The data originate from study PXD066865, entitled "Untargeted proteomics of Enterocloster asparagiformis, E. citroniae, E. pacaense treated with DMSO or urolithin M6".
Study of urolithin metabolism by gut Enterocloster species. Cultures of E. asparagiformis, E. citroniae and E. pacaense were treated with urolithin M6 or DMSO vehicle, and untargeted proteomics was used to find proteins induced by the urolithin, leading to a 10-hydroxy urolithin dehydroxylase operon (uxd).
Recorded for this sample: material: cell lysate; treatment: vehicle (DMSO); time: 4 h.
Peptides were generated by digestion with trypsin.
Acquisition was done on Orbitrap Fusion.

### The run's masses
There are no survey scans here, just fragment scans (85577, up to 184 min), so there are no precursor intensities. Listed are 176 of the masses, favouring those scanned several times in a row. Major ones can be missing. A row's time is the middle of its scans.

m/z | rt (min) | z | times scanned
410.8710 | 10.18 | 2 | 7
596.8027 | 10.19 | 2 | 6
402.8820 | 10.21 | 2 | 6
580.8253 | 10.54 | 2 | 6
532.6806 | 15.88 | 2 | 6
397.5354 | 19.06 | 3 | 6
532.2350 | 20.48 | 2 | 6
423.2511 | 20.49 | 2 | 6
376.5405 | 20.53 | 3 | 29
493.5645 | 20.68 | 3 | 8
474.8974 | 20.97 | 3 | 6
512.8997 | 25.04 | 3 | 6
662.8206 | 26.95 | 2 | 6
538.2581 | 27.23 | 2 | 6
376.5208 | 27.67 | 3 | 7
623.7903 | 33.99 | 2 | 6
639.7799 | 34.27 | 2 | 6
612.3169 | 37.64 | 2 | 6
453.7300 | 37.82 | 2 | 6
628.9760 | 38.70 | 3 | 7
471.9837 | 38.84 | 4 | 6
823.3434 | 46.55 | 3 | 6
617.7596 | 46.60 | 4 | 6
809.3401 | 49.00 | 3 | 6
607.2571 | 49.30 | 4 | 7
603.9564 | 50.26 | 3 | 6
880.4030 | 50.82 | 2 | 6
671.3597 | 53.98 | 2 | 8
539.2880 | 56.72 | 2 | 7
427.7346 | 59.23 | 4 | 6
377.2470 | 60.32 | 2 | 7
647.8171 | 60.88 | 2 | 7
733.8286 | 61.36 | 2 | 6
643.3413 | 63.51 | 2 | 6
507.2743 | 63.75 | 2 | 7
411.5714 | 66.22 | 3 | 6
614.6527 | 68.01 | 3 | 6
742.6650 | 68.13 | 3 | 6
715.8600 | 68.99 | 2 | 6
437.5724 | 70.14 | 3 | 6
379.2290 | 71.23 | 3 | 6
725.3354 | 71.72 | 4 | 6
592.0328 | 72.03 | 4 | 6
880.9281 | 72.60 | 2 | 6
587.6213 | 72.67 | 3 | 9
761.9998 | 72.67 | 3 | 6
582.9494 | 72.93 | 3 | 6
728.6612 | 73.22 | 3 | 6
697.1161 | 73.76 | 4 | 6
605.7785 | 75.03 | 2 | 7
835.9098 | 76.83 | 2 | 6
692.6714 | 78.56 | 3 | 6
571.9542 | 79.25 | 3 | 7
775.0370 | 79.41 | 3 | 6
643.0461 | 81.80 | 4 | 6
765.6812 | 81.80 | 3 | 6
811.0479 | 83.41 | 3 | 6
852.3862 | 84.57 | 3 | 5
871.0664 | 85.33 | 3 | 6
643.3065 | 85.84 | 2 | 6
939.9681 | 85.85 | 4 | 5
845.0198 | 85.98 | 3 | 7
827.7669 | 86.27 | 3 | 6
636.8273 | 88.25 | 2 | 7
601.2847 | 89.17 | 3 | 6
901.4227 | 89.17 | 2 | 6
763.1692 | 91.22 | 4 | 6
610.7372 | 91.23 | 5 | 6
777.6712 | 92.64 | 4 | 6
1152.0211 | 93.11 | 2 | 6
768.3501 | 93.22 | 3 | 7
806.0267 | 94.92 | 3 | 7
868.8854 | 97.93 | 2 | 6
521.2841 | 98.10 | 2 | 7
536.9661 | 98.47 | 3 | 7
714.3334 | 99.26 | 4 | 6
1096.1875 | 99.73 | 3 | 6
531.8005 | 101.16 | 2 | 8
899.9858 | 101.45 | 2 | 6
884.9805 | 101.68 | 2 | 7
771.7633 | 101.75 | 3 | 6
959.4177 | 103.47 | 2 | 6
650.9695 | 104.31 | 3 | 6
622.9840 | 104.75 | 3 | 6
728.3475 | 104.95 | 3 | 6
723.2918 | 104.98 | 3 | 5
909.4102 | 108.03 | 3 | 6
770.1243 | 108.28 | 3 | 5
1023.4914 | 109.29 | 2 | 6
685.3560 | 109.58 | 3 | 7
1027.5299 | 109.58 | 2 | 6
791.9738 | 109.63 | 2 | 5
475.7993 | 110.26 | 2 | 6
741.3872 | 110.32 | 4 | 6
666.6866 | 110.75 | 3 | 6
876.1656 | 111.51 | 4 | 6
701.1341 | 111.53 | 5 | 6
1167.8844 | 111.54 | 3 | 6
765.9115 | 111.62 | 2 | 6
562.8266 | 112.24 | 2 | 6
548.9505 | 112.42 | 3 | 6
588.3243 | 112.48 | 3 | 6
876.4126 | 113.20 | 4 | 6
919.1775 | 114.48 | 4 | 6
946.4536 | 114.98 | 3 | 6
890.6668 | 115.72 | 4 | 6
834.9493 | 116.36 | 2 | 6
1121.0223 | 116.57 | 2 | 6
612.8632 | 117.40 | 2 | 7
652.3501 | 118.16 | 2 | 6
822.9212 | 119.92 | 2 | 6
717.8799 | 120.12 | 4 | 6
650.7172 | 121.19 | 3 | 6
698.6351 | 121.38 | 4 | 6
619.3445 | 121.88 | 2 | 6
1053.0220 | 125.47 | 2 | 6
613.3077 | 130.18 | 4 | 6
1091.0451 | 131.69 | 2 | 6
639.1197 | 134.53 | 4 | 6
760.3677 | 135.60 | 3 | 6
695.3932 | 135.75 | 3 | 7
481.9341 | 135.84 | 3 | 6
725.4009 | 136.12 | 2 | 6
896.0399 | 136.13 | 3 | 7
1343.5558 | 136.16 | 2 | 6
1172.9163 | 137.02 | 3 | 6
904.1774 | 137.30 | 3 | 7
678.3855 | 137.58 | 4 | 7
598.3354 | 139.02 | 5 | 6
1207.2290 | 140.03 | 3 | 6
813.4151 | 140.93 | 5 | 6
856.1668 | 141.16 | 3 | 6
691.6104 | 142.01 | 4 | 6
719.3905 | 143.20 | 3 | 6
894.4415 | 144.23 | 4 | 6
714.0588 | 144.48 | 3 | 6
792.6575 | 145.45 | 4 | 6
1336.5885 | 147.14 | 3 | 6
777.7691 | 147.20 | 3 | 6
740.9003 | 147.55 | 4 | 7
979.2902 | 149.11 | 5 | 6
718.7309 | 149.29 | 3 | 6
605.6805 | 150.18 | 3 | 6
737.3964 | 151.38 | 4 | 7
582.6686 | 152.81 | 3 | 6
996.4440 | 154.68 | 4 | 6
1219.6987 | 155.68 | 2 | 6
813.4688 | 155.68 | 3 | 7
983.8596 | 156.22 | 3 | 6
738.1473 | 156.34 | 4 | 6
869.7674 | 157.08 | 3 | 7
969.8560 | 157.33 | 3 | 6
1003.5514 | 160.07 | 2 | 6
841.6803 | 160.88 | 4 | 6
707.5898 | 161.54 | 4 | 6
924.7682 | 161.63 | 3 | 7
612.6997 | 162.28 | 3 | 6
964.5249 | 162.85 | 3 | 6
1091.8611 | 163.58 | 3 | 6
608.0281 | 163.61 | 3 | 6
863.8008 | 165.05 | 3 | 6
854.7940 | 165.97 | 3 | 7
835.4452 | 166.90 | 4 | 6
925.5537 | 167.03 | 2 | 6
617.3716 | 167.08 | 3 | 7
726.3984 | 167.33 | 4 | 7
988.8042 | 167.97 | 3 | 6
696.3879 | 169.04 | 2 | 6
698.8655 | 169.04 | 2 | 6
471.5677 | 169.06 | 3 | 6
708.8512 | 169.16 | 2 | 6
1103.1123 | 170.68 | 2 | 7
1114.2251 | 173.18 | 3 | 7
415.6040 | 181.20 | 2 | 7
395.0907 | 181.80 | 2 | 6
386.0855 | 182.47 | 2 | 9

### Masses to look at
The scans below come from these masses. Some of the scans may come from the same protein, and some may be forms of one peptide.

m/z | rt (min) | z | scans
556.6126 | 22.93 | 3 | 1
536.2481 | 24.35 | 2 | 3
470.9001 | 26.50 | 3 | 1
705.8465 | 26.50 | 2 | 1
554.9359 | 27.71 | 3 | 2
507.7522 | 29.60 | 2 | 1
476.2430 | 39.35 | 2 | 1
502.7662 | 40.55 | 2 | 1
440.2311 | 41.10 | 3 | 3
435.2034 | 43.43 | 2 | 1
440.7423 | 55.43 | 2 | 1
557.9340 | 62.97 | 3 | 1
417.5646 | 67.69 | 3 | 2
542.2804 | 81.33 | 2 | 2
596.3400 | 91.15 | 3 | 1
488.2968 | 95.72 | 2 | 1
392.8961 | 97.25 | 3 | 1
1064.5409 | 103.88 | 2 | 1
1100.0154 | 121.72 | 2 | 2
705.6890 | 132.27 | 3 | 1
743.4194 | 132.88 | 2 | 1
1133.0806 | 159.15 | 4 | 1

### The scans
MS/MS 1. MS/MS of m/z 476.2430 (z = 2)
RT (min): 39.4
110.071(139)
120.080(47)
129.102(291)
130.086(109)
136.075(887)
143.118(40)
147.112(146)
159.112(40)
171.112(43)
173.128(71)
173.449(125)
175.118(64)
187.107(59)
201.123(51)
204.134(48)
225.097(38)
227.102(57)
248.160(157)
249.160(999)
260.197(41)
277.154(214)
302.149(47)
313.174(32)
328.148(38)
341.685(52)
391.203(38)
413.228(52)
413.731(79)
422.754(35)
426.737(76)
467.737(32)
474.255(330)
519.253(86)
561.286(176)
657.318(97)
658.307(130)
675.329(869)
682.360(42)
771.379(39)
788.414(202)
Ion assignments:
129.102	y1-H2O
130.086	y1-NH3
136.075	imm. Y
147.112	y1
227.102	internal-PE
248.160	y2
249.160	a2
277.154	b2
328.148	internal-PET
474.255	y4
561.286	y5
657.318	y6-H2O
658.307	y6-NH3
675.329	y6
771.379	y7-NH3
788.414	y7
Possible identities:
  YLNSPETK - 0.99

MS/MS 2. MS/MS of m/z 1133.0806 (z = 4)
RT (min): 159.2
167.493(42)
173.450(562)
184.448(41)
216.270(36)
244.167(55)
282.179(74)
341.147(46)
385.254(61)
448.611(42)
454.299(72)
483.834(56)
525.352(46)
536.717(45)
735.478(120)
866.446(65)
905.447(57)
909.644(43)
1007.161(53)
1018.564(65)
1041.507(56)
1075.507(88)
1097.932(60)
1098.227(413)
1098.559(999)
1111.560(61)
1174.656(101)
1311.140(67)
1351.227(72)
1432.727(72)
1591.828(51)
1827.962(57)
Ion assignments: none made
Possible identities: unidentified

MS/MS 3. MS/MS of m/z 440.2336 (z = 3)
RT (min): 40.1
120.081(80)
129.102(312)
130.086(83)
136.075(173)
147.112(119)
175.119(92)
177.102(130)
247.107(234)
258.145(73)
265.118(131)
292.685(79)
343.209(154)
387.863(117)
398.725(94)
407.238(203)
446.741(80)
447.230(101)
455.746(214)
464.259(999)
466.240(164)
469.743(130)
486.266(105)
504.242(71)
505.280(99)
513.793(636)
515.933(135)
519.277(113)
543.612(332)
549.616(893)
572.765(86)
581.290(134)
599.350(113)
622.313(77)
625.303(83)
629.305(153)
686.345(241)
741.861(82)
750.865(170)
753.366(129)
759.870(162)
Ion assignments:
136.075	imm. Y
175.119	y1
265.118	a2
292.685	y5(2+)
343.209	y6(2+)
398.725	y7-NH3(2+)
407.238	y7(2+)
455.746	y8-NH3(2+)
464.259	y8(2+)
505.280	y9-NH3(2+)
513.793	y9(2+)
Possible identities:
  EYVNQTGPVRR - 0.99

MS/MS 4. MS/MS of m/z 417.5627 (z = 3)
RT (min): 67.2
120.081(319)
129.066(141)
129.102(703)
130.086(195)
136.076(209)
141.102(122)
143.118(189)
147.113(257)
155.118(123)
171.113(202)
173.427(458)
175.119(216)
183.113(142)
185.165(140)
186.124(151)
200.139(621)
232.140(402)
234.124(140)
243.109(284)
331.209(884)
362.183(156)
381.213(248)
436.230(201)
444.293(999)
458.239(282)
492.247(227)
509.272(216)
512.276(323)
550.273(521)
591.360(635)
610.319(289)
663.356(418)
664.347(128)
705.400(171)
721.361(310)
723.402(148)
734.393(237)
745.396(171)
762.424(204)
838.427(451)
Ion assignments:
120.081	imm. F
129.102	y1-H2O
130.086	y1-NH3
147.113	y1
200.139	a2
381.213	y3
492.247	y4-NH3
509.272	y4
512.276	y9(2+)
610.319	y5
723.402	y6
838.427	y7
Possible identities:
  NIGKDITQSFK - 0.99

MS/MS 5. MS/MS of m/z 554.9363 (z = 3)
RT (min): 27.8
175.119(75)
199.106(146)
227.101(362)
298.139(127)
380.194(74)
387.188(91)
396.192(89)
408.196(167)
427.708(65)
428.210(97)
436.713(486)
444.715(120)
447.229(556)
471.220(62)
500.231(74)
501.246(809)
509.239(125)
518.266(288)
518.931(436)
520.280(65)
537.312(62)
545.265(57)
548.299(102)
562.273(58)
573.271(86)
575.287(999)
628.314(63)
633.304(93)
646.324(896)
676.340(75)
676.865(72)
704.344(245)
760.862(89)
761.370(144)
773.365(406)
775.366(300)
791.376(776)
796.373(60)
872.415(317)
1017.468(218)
Ion assignments:
175.119	y1
380.194	y6(2+)
444.715	y7(2+)
500.231	y8-H2O(2+)
509.239	y8(2+)
575.287	b5
628.314	b6-H2O
646.324	b6
775.366	b7
1017.468	y8
Possible identities:
  RLASM[Oxidation]AEEEGNRQR - 0.55

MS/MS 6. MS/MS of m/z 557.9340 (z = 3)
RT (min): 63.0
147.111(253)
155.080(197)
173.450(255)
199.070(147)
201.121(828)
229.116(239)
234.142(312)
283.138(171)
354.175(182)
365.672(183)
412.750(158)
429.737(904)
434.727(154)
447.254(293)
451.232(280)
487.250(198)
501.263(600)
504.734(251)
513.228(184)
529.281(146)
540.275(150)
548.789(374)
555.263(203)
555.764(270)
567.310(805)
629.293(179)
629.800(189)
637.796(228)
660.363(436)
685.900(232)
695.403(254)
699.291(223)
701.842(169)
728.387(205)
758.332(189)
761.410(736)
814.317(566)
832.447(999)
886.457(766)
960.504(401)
Ion assignments:
354.175	b4
451.232	b5
629.293	y4
660.363	b7-H2O
Possible identities:
  QAPGPARDYSQYYR - 0.30

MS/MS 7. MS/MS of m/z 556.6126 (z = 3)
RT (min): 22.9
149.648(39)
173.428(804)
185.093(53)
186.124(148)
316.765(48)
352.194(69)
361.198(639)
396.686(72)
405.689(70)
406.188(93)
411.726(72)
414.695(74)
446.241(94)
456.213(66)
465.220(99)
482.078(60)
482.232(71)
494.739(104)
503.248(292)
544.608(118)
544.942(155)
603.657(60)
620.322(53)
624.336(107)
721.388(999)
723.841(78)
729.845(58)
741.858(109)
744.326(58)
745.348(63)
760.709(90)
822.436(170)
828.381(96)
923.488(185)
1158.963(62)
Ion assignments:
186.124	b2
352.194	y6-H2O(2+)
361.198	y6(2+)
411.726	y7(2+)
414.695	b8-H2O(2+)
446.241	internal-PGYK
465.220	b9-H2O(2+)
624.336	y5
721.388	y6
741.858	y13(2+)
745.348	b7
822.436	y7
828.381	b8-H2O
923.488	y8
Possible identities:
  GKNENTTTTPGYKEK - 0.90

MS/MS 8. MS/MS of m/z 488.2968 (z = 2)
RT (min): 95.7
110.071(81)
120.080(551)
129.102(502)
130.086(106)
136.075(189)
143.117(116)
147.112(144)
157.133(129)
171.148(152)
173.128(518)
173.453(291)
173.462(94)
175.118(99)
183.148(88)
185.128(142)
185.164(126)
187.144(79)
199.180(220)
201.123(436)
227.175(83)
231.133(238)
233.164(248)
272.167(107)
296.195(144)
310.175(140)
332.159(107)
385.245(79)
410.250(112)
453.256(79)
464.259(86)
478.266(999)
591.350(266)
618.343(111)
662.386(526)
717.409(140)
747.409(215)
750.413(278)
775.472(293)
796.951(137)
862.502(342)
Ion assignments:
129.102	y1-H2O
130.086	y1-NH3
136.075	imm. Y
147.112	y1
157.133	internal-IA-CO
173.128	a2
185.128	internal-IA
201.123	b2
296.195	b3-H2O
310.175	y2
332.159	internal-PAY
385.245	b4
478.266	y4
591.350	y5
662.386	y6
775.472	y7
862.502	y8
Possible identities:
  LSIAIPAYK - 0.99

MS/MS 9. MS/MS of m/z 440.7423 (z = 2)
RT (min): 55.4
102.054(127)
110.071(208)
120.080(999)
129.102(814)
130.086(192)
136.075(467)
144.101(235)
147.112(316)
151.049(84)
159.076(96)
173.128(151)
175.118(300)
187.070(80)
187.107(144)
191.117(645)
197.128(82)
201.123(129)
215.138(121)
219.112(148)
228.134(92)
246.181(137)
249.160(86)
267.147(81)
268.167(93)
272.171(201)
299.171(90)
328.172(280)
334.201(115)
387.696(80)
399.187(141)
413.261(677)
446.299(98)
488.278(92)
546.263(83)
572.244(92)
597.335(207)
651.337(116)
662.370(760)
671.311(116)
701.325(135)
Ion assignments:
102.054	imm. E
120.080	imm. F
129.102	y1-H2O
130.086	y1-NH3
147.112	y1
191.117	a2
215.138	y4-NH3(2+)
219.112	b2
246.181	y2
446.299	y4
662.370	y6
Possible identities:
  AFSETVVK - 0.65

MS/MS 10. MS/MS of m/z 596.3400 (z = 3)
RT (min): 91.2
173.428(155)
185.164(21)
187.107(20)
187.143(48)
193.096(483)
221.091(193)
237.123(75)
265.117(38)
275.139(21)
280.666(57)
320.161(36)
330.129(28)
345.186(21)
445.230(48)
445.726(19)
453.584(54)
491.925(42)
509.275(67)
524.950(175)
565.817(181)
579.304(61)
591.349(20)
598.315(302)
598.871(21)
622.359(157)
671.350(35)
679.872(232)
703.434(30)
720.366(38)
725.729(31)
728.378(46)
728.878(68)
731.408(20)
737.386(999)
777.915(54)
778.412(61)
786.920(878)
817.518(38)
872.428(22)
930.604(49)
Ion assignments: none made
Possible identities: not identified

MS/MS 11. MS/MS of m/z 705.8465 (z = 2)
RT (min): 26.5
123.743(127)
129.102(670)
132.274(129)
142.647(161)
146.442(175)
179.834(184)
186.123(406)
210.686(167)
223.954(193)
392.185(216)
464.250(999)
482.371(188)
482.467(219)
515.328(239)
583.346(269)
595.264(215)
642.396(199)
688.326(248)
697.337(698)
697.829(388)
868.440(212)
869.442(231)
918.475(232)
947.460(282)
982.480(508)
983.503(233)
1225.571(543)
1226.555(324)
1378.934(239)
Ion assignments:
129.102	y1-H2O
186.123	b2
464.250	y4
697.337	p-NH3(2+)
868.440	y8
869.442	y8 iso1
982.480	y9
1225.571	y11
Possible identities:
  GKNENTTTTPGYK - 0.90

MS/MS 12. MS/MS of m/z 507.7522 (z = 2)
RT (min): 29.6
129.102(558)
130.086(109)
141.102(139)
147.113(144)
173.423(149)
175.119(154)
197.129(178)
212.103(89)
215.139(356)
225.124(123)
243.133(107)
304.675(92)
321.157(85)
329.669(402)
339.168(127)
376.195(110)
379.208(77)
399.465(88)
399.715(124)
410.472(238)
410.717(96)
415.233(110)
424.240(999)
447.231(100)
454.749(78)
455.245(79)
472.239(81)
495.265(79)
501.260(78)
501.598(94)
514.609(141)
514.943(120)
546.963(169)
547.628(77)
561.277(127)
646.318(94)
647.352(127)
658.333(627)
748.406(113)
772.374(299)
Ion assignments:
175.119	y1
215.139	a2
225.124	b2-H2O
243.133	b2
321.157	y6-NH3(2+)
329.669	y6(2+)
339.168	b3-H2O
376.195	y3
447.231	y4
561.277	y5
658.333	y6
772.374	y7
Possible identities:
  EINPNASNR - 0.99

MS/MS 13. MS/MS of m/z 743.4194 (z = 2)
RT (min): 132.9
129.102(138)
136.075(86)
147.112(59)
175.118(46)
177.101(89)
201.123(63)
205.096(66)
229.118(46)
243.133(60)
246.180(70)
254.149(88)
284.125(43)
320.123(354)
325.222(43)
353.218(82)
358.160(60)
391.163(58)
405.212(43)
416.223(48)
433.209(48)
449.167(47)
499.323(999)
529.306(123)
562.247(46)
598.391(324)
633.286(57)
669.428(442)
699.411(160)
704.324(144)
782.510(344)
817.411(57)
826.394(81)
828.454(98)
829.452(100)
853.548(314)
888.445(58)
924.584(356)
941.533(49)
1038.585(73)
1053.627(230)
Ion assignments:
129.102	y1-H2O
147.112	y1
177.101	a2
201.123	internal-DL-CO
205.096	b2
229.118	internal-DL
243.133	internal-LE
246.180	y2
254.149	internal-VPG
320.123	b3
353.218	internal-VPGV
358.160	internal-DLE
405.212	a4
433.209	b4
499.323	y5
562.247	b5
598.391	y6
633.286	b6
669.428	y7
704.324	b7
782.510	y8
817.411	b8
853.548	y9
888.445	b9
924.584	y10
1053.627	y11
Possible identities:
  GFDLEAALAVPGVVK - 0.99

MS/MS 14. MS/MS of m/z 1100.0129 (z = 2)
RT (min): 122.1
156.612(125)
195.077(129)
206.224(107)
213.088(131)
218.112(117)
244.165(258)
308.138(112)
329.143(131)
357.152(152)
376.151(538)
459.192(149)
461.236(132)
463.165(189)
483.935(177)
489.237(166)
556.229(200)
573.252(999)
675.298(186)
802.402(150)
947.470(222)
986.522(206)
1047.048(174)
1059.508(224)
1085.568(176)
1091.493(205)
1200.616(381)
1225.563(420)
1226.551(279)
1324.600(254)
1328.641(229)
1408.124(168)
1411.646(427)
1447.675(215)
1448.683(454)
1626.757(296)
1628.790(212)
Ion assignments:
218.112	y2
329.143	y3-H2O
376.151	internal-PYD
489.237	internal-PYDL
556.229	y5-NH3
573.252	y5
675.298	b6
947.470	y8
1091.493	p-NH3(2+)
1225.563	y10
1324.600	y11
1411.646	y12
1626.757	b14
Possible identities:
  IGEPYDLSVYDRFAPEEQA - 0.90

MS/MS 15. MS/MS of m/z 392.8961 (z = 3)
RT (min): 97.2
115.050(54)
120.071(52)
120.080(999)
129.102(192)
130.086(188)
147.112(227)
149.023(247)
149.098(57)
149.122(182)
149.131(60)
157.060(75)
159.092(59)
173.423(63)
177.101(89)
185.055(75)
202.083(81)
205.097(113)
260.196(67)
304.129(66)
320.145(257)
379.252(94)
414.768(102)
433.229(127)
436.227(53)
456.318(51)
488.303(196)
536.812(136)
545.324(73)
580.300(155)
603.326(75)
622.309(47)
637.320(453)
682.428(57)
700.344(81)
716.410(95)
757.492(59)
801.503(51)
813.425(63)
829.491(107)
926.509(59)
Ion assignments:
120.080	imm. F
129.102	y1-H2O
130.086	y1-NH3
147.112	y1
185.055	b2-NH3
202.083	b2
260.196	y2
379.252	y6(2+)
414.768	y7(2+)
488.303	y4
536.812	y9-NH3(2+)
545.324	y9(2+)
757.492	y6
Possible identities:
  SNFALRDLLK - 0.99

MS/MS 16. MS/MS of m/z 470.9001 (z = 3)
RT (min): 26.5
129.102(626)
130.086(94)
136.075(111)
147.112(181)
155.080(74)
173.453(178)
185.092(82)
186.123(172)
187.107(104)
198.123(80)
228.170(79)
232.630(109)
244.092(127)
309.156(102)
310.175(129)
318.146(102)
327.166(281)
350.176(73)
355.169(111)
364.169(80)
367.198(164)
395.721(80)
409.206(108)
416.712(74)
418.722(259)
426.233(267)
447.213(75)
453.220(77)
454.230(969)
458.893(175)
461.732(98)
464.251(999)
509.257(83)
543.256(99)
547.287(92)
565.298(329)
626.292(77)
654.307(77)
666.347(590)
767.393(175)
Against scan 7, this peptide measures about 257.14 Da lighter. Recurring here: scan 7's b2. Shifted by that mass, divided by the ion's charge: that scan's y5 to 367.198 (y3 here), y6 to 464.251 (y4 here), y6(2+) to 232.630 (y4(2+) here), y7 to 565.298 (y5 here), y8 to 666.347 (y6 here).
Ion assignments:
129.102	y1-H2O
130.086	y1-NH3
136.075	imm. Y
147.112	y1
155.080	internal-PG
186.123	b2
232.630	y4(2+)
244.092	internal-NE
310.175	y2
318.146	internal-PGY
350.176	y3-NH3
364.169	b7-H2O(2+)
367.198	y3
464.251	y4
543.256	b5
547.287	y5-H2O
565.298	y5
626.292	b6-H2O
666.347	y6
767.393	y7
Possible identities:
  GKNENTTTTPGYK - 0.99

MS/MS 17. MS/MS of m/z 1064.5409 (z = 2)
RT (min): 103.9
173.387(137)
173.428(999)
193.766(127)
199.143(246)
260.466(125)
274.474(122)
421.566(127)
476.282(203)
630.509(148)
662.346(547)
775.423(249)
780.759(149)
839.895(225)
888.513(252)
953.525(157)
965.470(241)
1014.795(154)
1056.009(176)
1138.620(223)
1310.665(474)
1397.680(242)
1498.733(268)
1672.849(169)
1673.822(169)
Ion assignments:
199.143	b2
476.282	y4
662.346	y6
775.423	y7
888.513	y8
965.470	y19(2+)
1138.620	y10
1310.665	y12
1397.680	y13
1498.733	y14
Possible identities:
  VVIGSSSTSGDSYLIADTVTR - 0.90

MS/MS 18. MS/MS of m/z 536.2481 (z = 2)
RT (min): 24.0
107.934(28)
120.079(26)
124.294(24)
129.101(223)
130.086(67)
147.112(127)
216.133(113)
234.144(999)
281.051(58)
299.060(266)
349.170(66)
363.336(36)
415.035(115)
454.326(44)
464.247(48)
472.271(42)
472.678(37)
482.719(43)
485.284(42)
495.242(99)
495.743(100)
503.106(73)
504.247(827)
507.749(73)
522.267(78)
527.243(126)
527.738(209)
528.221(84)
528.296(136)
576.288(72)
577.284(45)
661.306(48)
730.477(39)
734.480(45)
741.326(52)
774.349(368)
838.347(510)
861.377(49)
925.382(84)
Ion assignments: none made
Possible identities: no reliable match

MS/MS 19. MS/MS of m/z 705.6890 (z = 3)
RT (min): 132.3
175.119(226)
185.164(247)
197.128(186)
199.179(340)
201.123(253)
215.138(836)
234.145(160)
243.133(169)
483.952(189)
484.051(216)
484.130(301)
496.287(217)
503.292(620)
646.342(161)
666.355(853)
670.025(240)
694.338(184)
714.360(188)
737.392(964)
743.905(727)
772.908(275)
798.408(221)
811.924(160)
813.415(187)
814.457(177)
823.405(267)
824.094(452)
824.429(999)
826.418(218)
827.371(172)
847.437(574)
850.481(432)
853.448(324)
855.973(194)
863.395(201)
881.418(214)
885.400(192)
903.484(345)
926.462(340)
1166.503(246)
Ion assignments:
175.119	y1
503.292	y5
666.355	y6
737.392	y7
850.481	y8
1166.503	b12
Possible identities:
  YASSAVMQGAAEVIAYGTAVR - 0.90

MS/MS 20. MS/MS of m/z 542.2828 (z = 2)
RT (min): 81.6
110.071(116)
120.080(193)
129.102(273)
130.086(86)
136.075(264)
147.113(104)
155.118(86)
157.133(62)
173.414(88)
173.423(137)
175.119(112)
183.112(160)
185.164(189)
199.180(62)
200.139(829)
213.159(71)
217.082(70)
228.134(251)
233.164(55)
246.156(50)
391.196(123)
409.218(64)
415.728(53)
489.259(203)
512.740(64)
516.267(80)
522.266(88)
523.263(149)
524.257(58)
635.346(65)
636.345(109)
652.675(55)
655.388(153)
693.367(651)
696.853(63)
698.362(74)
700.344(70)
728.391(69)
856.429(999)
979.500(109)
Ion assignments:
136.075	imm. Y
175.119	y1
200.139	a2
228.134	b2
246.156	y2
391.196	b3
409.218	y3
523.263	y4
636.345	y5
693.367	y6
856.429	y7
Possible identities:
  NLYGLNYAR - 0.99

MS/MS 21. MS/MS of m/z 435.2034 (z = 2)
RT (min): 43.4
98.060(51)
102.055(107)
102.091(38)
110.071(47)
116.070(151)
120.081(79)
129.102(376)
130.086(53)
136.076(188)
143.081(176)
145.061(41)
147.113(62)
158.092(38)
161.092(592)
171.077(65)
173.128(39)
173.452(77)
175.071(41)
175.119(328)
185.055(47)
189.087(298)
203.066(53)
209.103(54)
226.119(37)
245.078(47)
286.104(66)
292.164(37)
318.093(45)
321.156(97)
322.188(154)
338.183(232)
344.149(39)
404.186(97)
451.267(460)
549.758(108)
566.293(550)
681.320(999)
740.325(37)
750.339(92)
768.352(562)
Ion assignments:
136.076	imm. Y
158.092	y1-NH3
161.092	a2
171.077	b2-H2O
175.071	internal-SD-CO
175.119	y1
185.055	internal-SD-H2O
189.087	b2
203.066	internal-SD
286.104	b3-H2O
318.093	internal-SDD
321.156	y2-NH3
338.183	y2
451.267	y3
566.293	y4
681.320	y5
750.339	y6-H2O
768.352	y6
Possible identities:
  TSDDLYR - 0.99

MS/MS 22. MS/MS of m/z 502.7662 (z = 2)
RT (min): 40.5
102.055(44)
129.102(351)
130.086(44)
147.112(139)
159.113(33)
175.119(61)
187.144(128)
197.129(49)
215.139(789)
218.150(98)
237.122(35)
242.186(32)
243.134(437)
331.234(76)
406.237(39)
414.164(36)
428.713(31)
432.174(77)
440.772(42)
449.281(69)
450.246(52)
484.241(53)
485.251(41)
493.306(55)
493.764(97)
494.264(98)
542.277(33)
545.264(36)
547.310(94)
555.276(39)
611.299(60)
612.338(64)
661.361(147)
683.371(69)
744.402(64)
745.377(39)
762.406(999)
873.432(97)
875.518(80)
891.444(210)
Ion assignments:
102.055	imm. E
129.102	y1-H2O
130.086	y1-NH3
147.112	y1
215.139	a2
218.150	y2
243.134	b2
331.234	y3
432.174	internal-ETNS
493.764	p-H2O(2+)
494.264	p-H2O(2+) iso1
545.264	b5
547.310	y5
661.361	y6
744.402	y7-H2O
745.377	y7-NH3
762.406	y7
873.432	y8-H2O
891.444	y8
Possible identities:
  LETNSEIAK - 0.75
  LETNTDIAK - 0.25

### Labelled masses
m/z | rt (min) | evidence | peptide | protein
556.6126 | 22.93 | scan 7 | GKNENTTTTPGYKEK | ABC transporter permease (A0ABV1D8U9)
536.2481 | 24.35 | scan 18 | not assigned | -
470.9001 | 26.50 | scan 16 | GKNENTTTTPGYK | ABC transporter permease (A0ABV1D8U9)
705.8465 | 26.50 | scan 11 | GKNENTTTTPGYK | ABC transporter permease (A0ABV1D8U9)
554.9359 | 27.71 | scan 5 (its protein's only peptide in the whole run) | RLASM[Oxidation]AEEEGNRQR (uncertain) | tadA, if the peptide is right (rests on one peptide)
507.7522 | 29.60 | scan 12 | EINPNASNR | Aspartokinase (A0ABV2FYQ0)
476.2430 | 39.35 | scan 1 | YLNSPETK | dnaG
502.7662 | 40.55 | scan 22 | LETNSEIAK (uncertain) | Aspartokinase (A0ABV2FYQ0), if the peptide is right
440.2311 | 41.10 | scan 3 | EYVNQTGPVRR | Aldehyde oxidase and xanthine dehydrogenase, molybdopterin binding domain protein (C0CUG6)
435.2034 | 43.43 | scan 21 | TSDDLYR | dnaG
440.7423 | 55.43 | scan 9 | AFSETVVK (uncertain) | dnaG, if the peptide is right
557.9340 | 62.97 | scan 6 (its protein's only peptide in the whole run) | QAPGPARDYSQYYR (only a guess) | KRT17 of Homo sapiens (or a close relative), a contaminant, if the peptide is right (rests on one peptide)
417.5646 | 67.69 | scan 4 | NIGKDITQSFK | UPF0145 protein WMQ36_26215 (A0ABV1DDL0)
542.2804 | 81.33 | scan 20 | NLYGLNYAR | dnaG
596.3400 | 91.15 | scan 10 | not assigned | -
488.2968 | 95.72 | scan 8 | LSIAIPAYK | Glycosyltransferase, group 2 family protein (C0CVM1)
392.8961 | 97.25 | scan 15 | SNFALRDLLK | Glycosyltransferase, group 2 family protein (C0CVM1)
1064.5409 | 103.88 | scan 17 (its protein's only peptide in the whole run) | VVIGSSSTSGDSYLIADTVTR | Tripartite-type tricarboxylate transporter receptor subunit TctC (A0A3E2V8K7) (rests on one peptide)
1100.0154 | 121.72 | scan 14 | IGEPYDLSVYDRFAPEEQA | Glycosyltransferase, group 2 family protein (C0CVM1)
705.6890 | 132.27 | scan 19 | YASSAVMQGAAEVIAYGTAVR | UPF0145 protein WMQ36_26215 (A0ABV1DDL0)
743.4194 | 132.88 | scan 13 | GFDLEAALAVPGVVK | Aldehyde oxidase and xanthine dehydrogenase, molybdopterin binding domain protein (C0CUG6)
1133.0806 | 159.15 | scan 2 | not assigned | -

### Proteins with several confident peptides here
- Scans 1, 20 and 21: 3 peptides of DNA primase (dnaG, A0A3E2VMG6, Enterocloster citroniae). These scans cover residues 163-169, 228-235 and 242-250 of its 629 residues. Scan 9 may belong here too.
- Scans 3 and 13: 2 peptides of Aldehyde oxidase and xanthine dehydrogenase, molybdopterin binding domain protein (CLOSTASPAR_00615, C0CUG6, [Clostridium] asparagiforme). These scans cover residues 48-62 and 434-444 of its 682 residues.
- Scans 4 and 19: 2 peptides of UPF0145 protein WMQ36_26215 (WMQ36_26215, A0ABV1DDL0, Enterocloster hominis). These scans cover residues 29-39 and 81-101 of its 104 residues.
- Scans 7, 11 and 16: 2 peptides of ABC transporter permease (WMQ36_17750, A0ABV1D8U9, Enterocloster hominis). These scans cover residues 2-16 of its 359 residues.
- Scans 8, 14 and 15: 3 peptides of Glycosyltransferase, group 2 family protein (CLOSTASPAR_01024, C0CVM1, [Clostridium] asparagiforme). These scans cover residues 184-192, 708-717 and 720-738 of its 738 residues.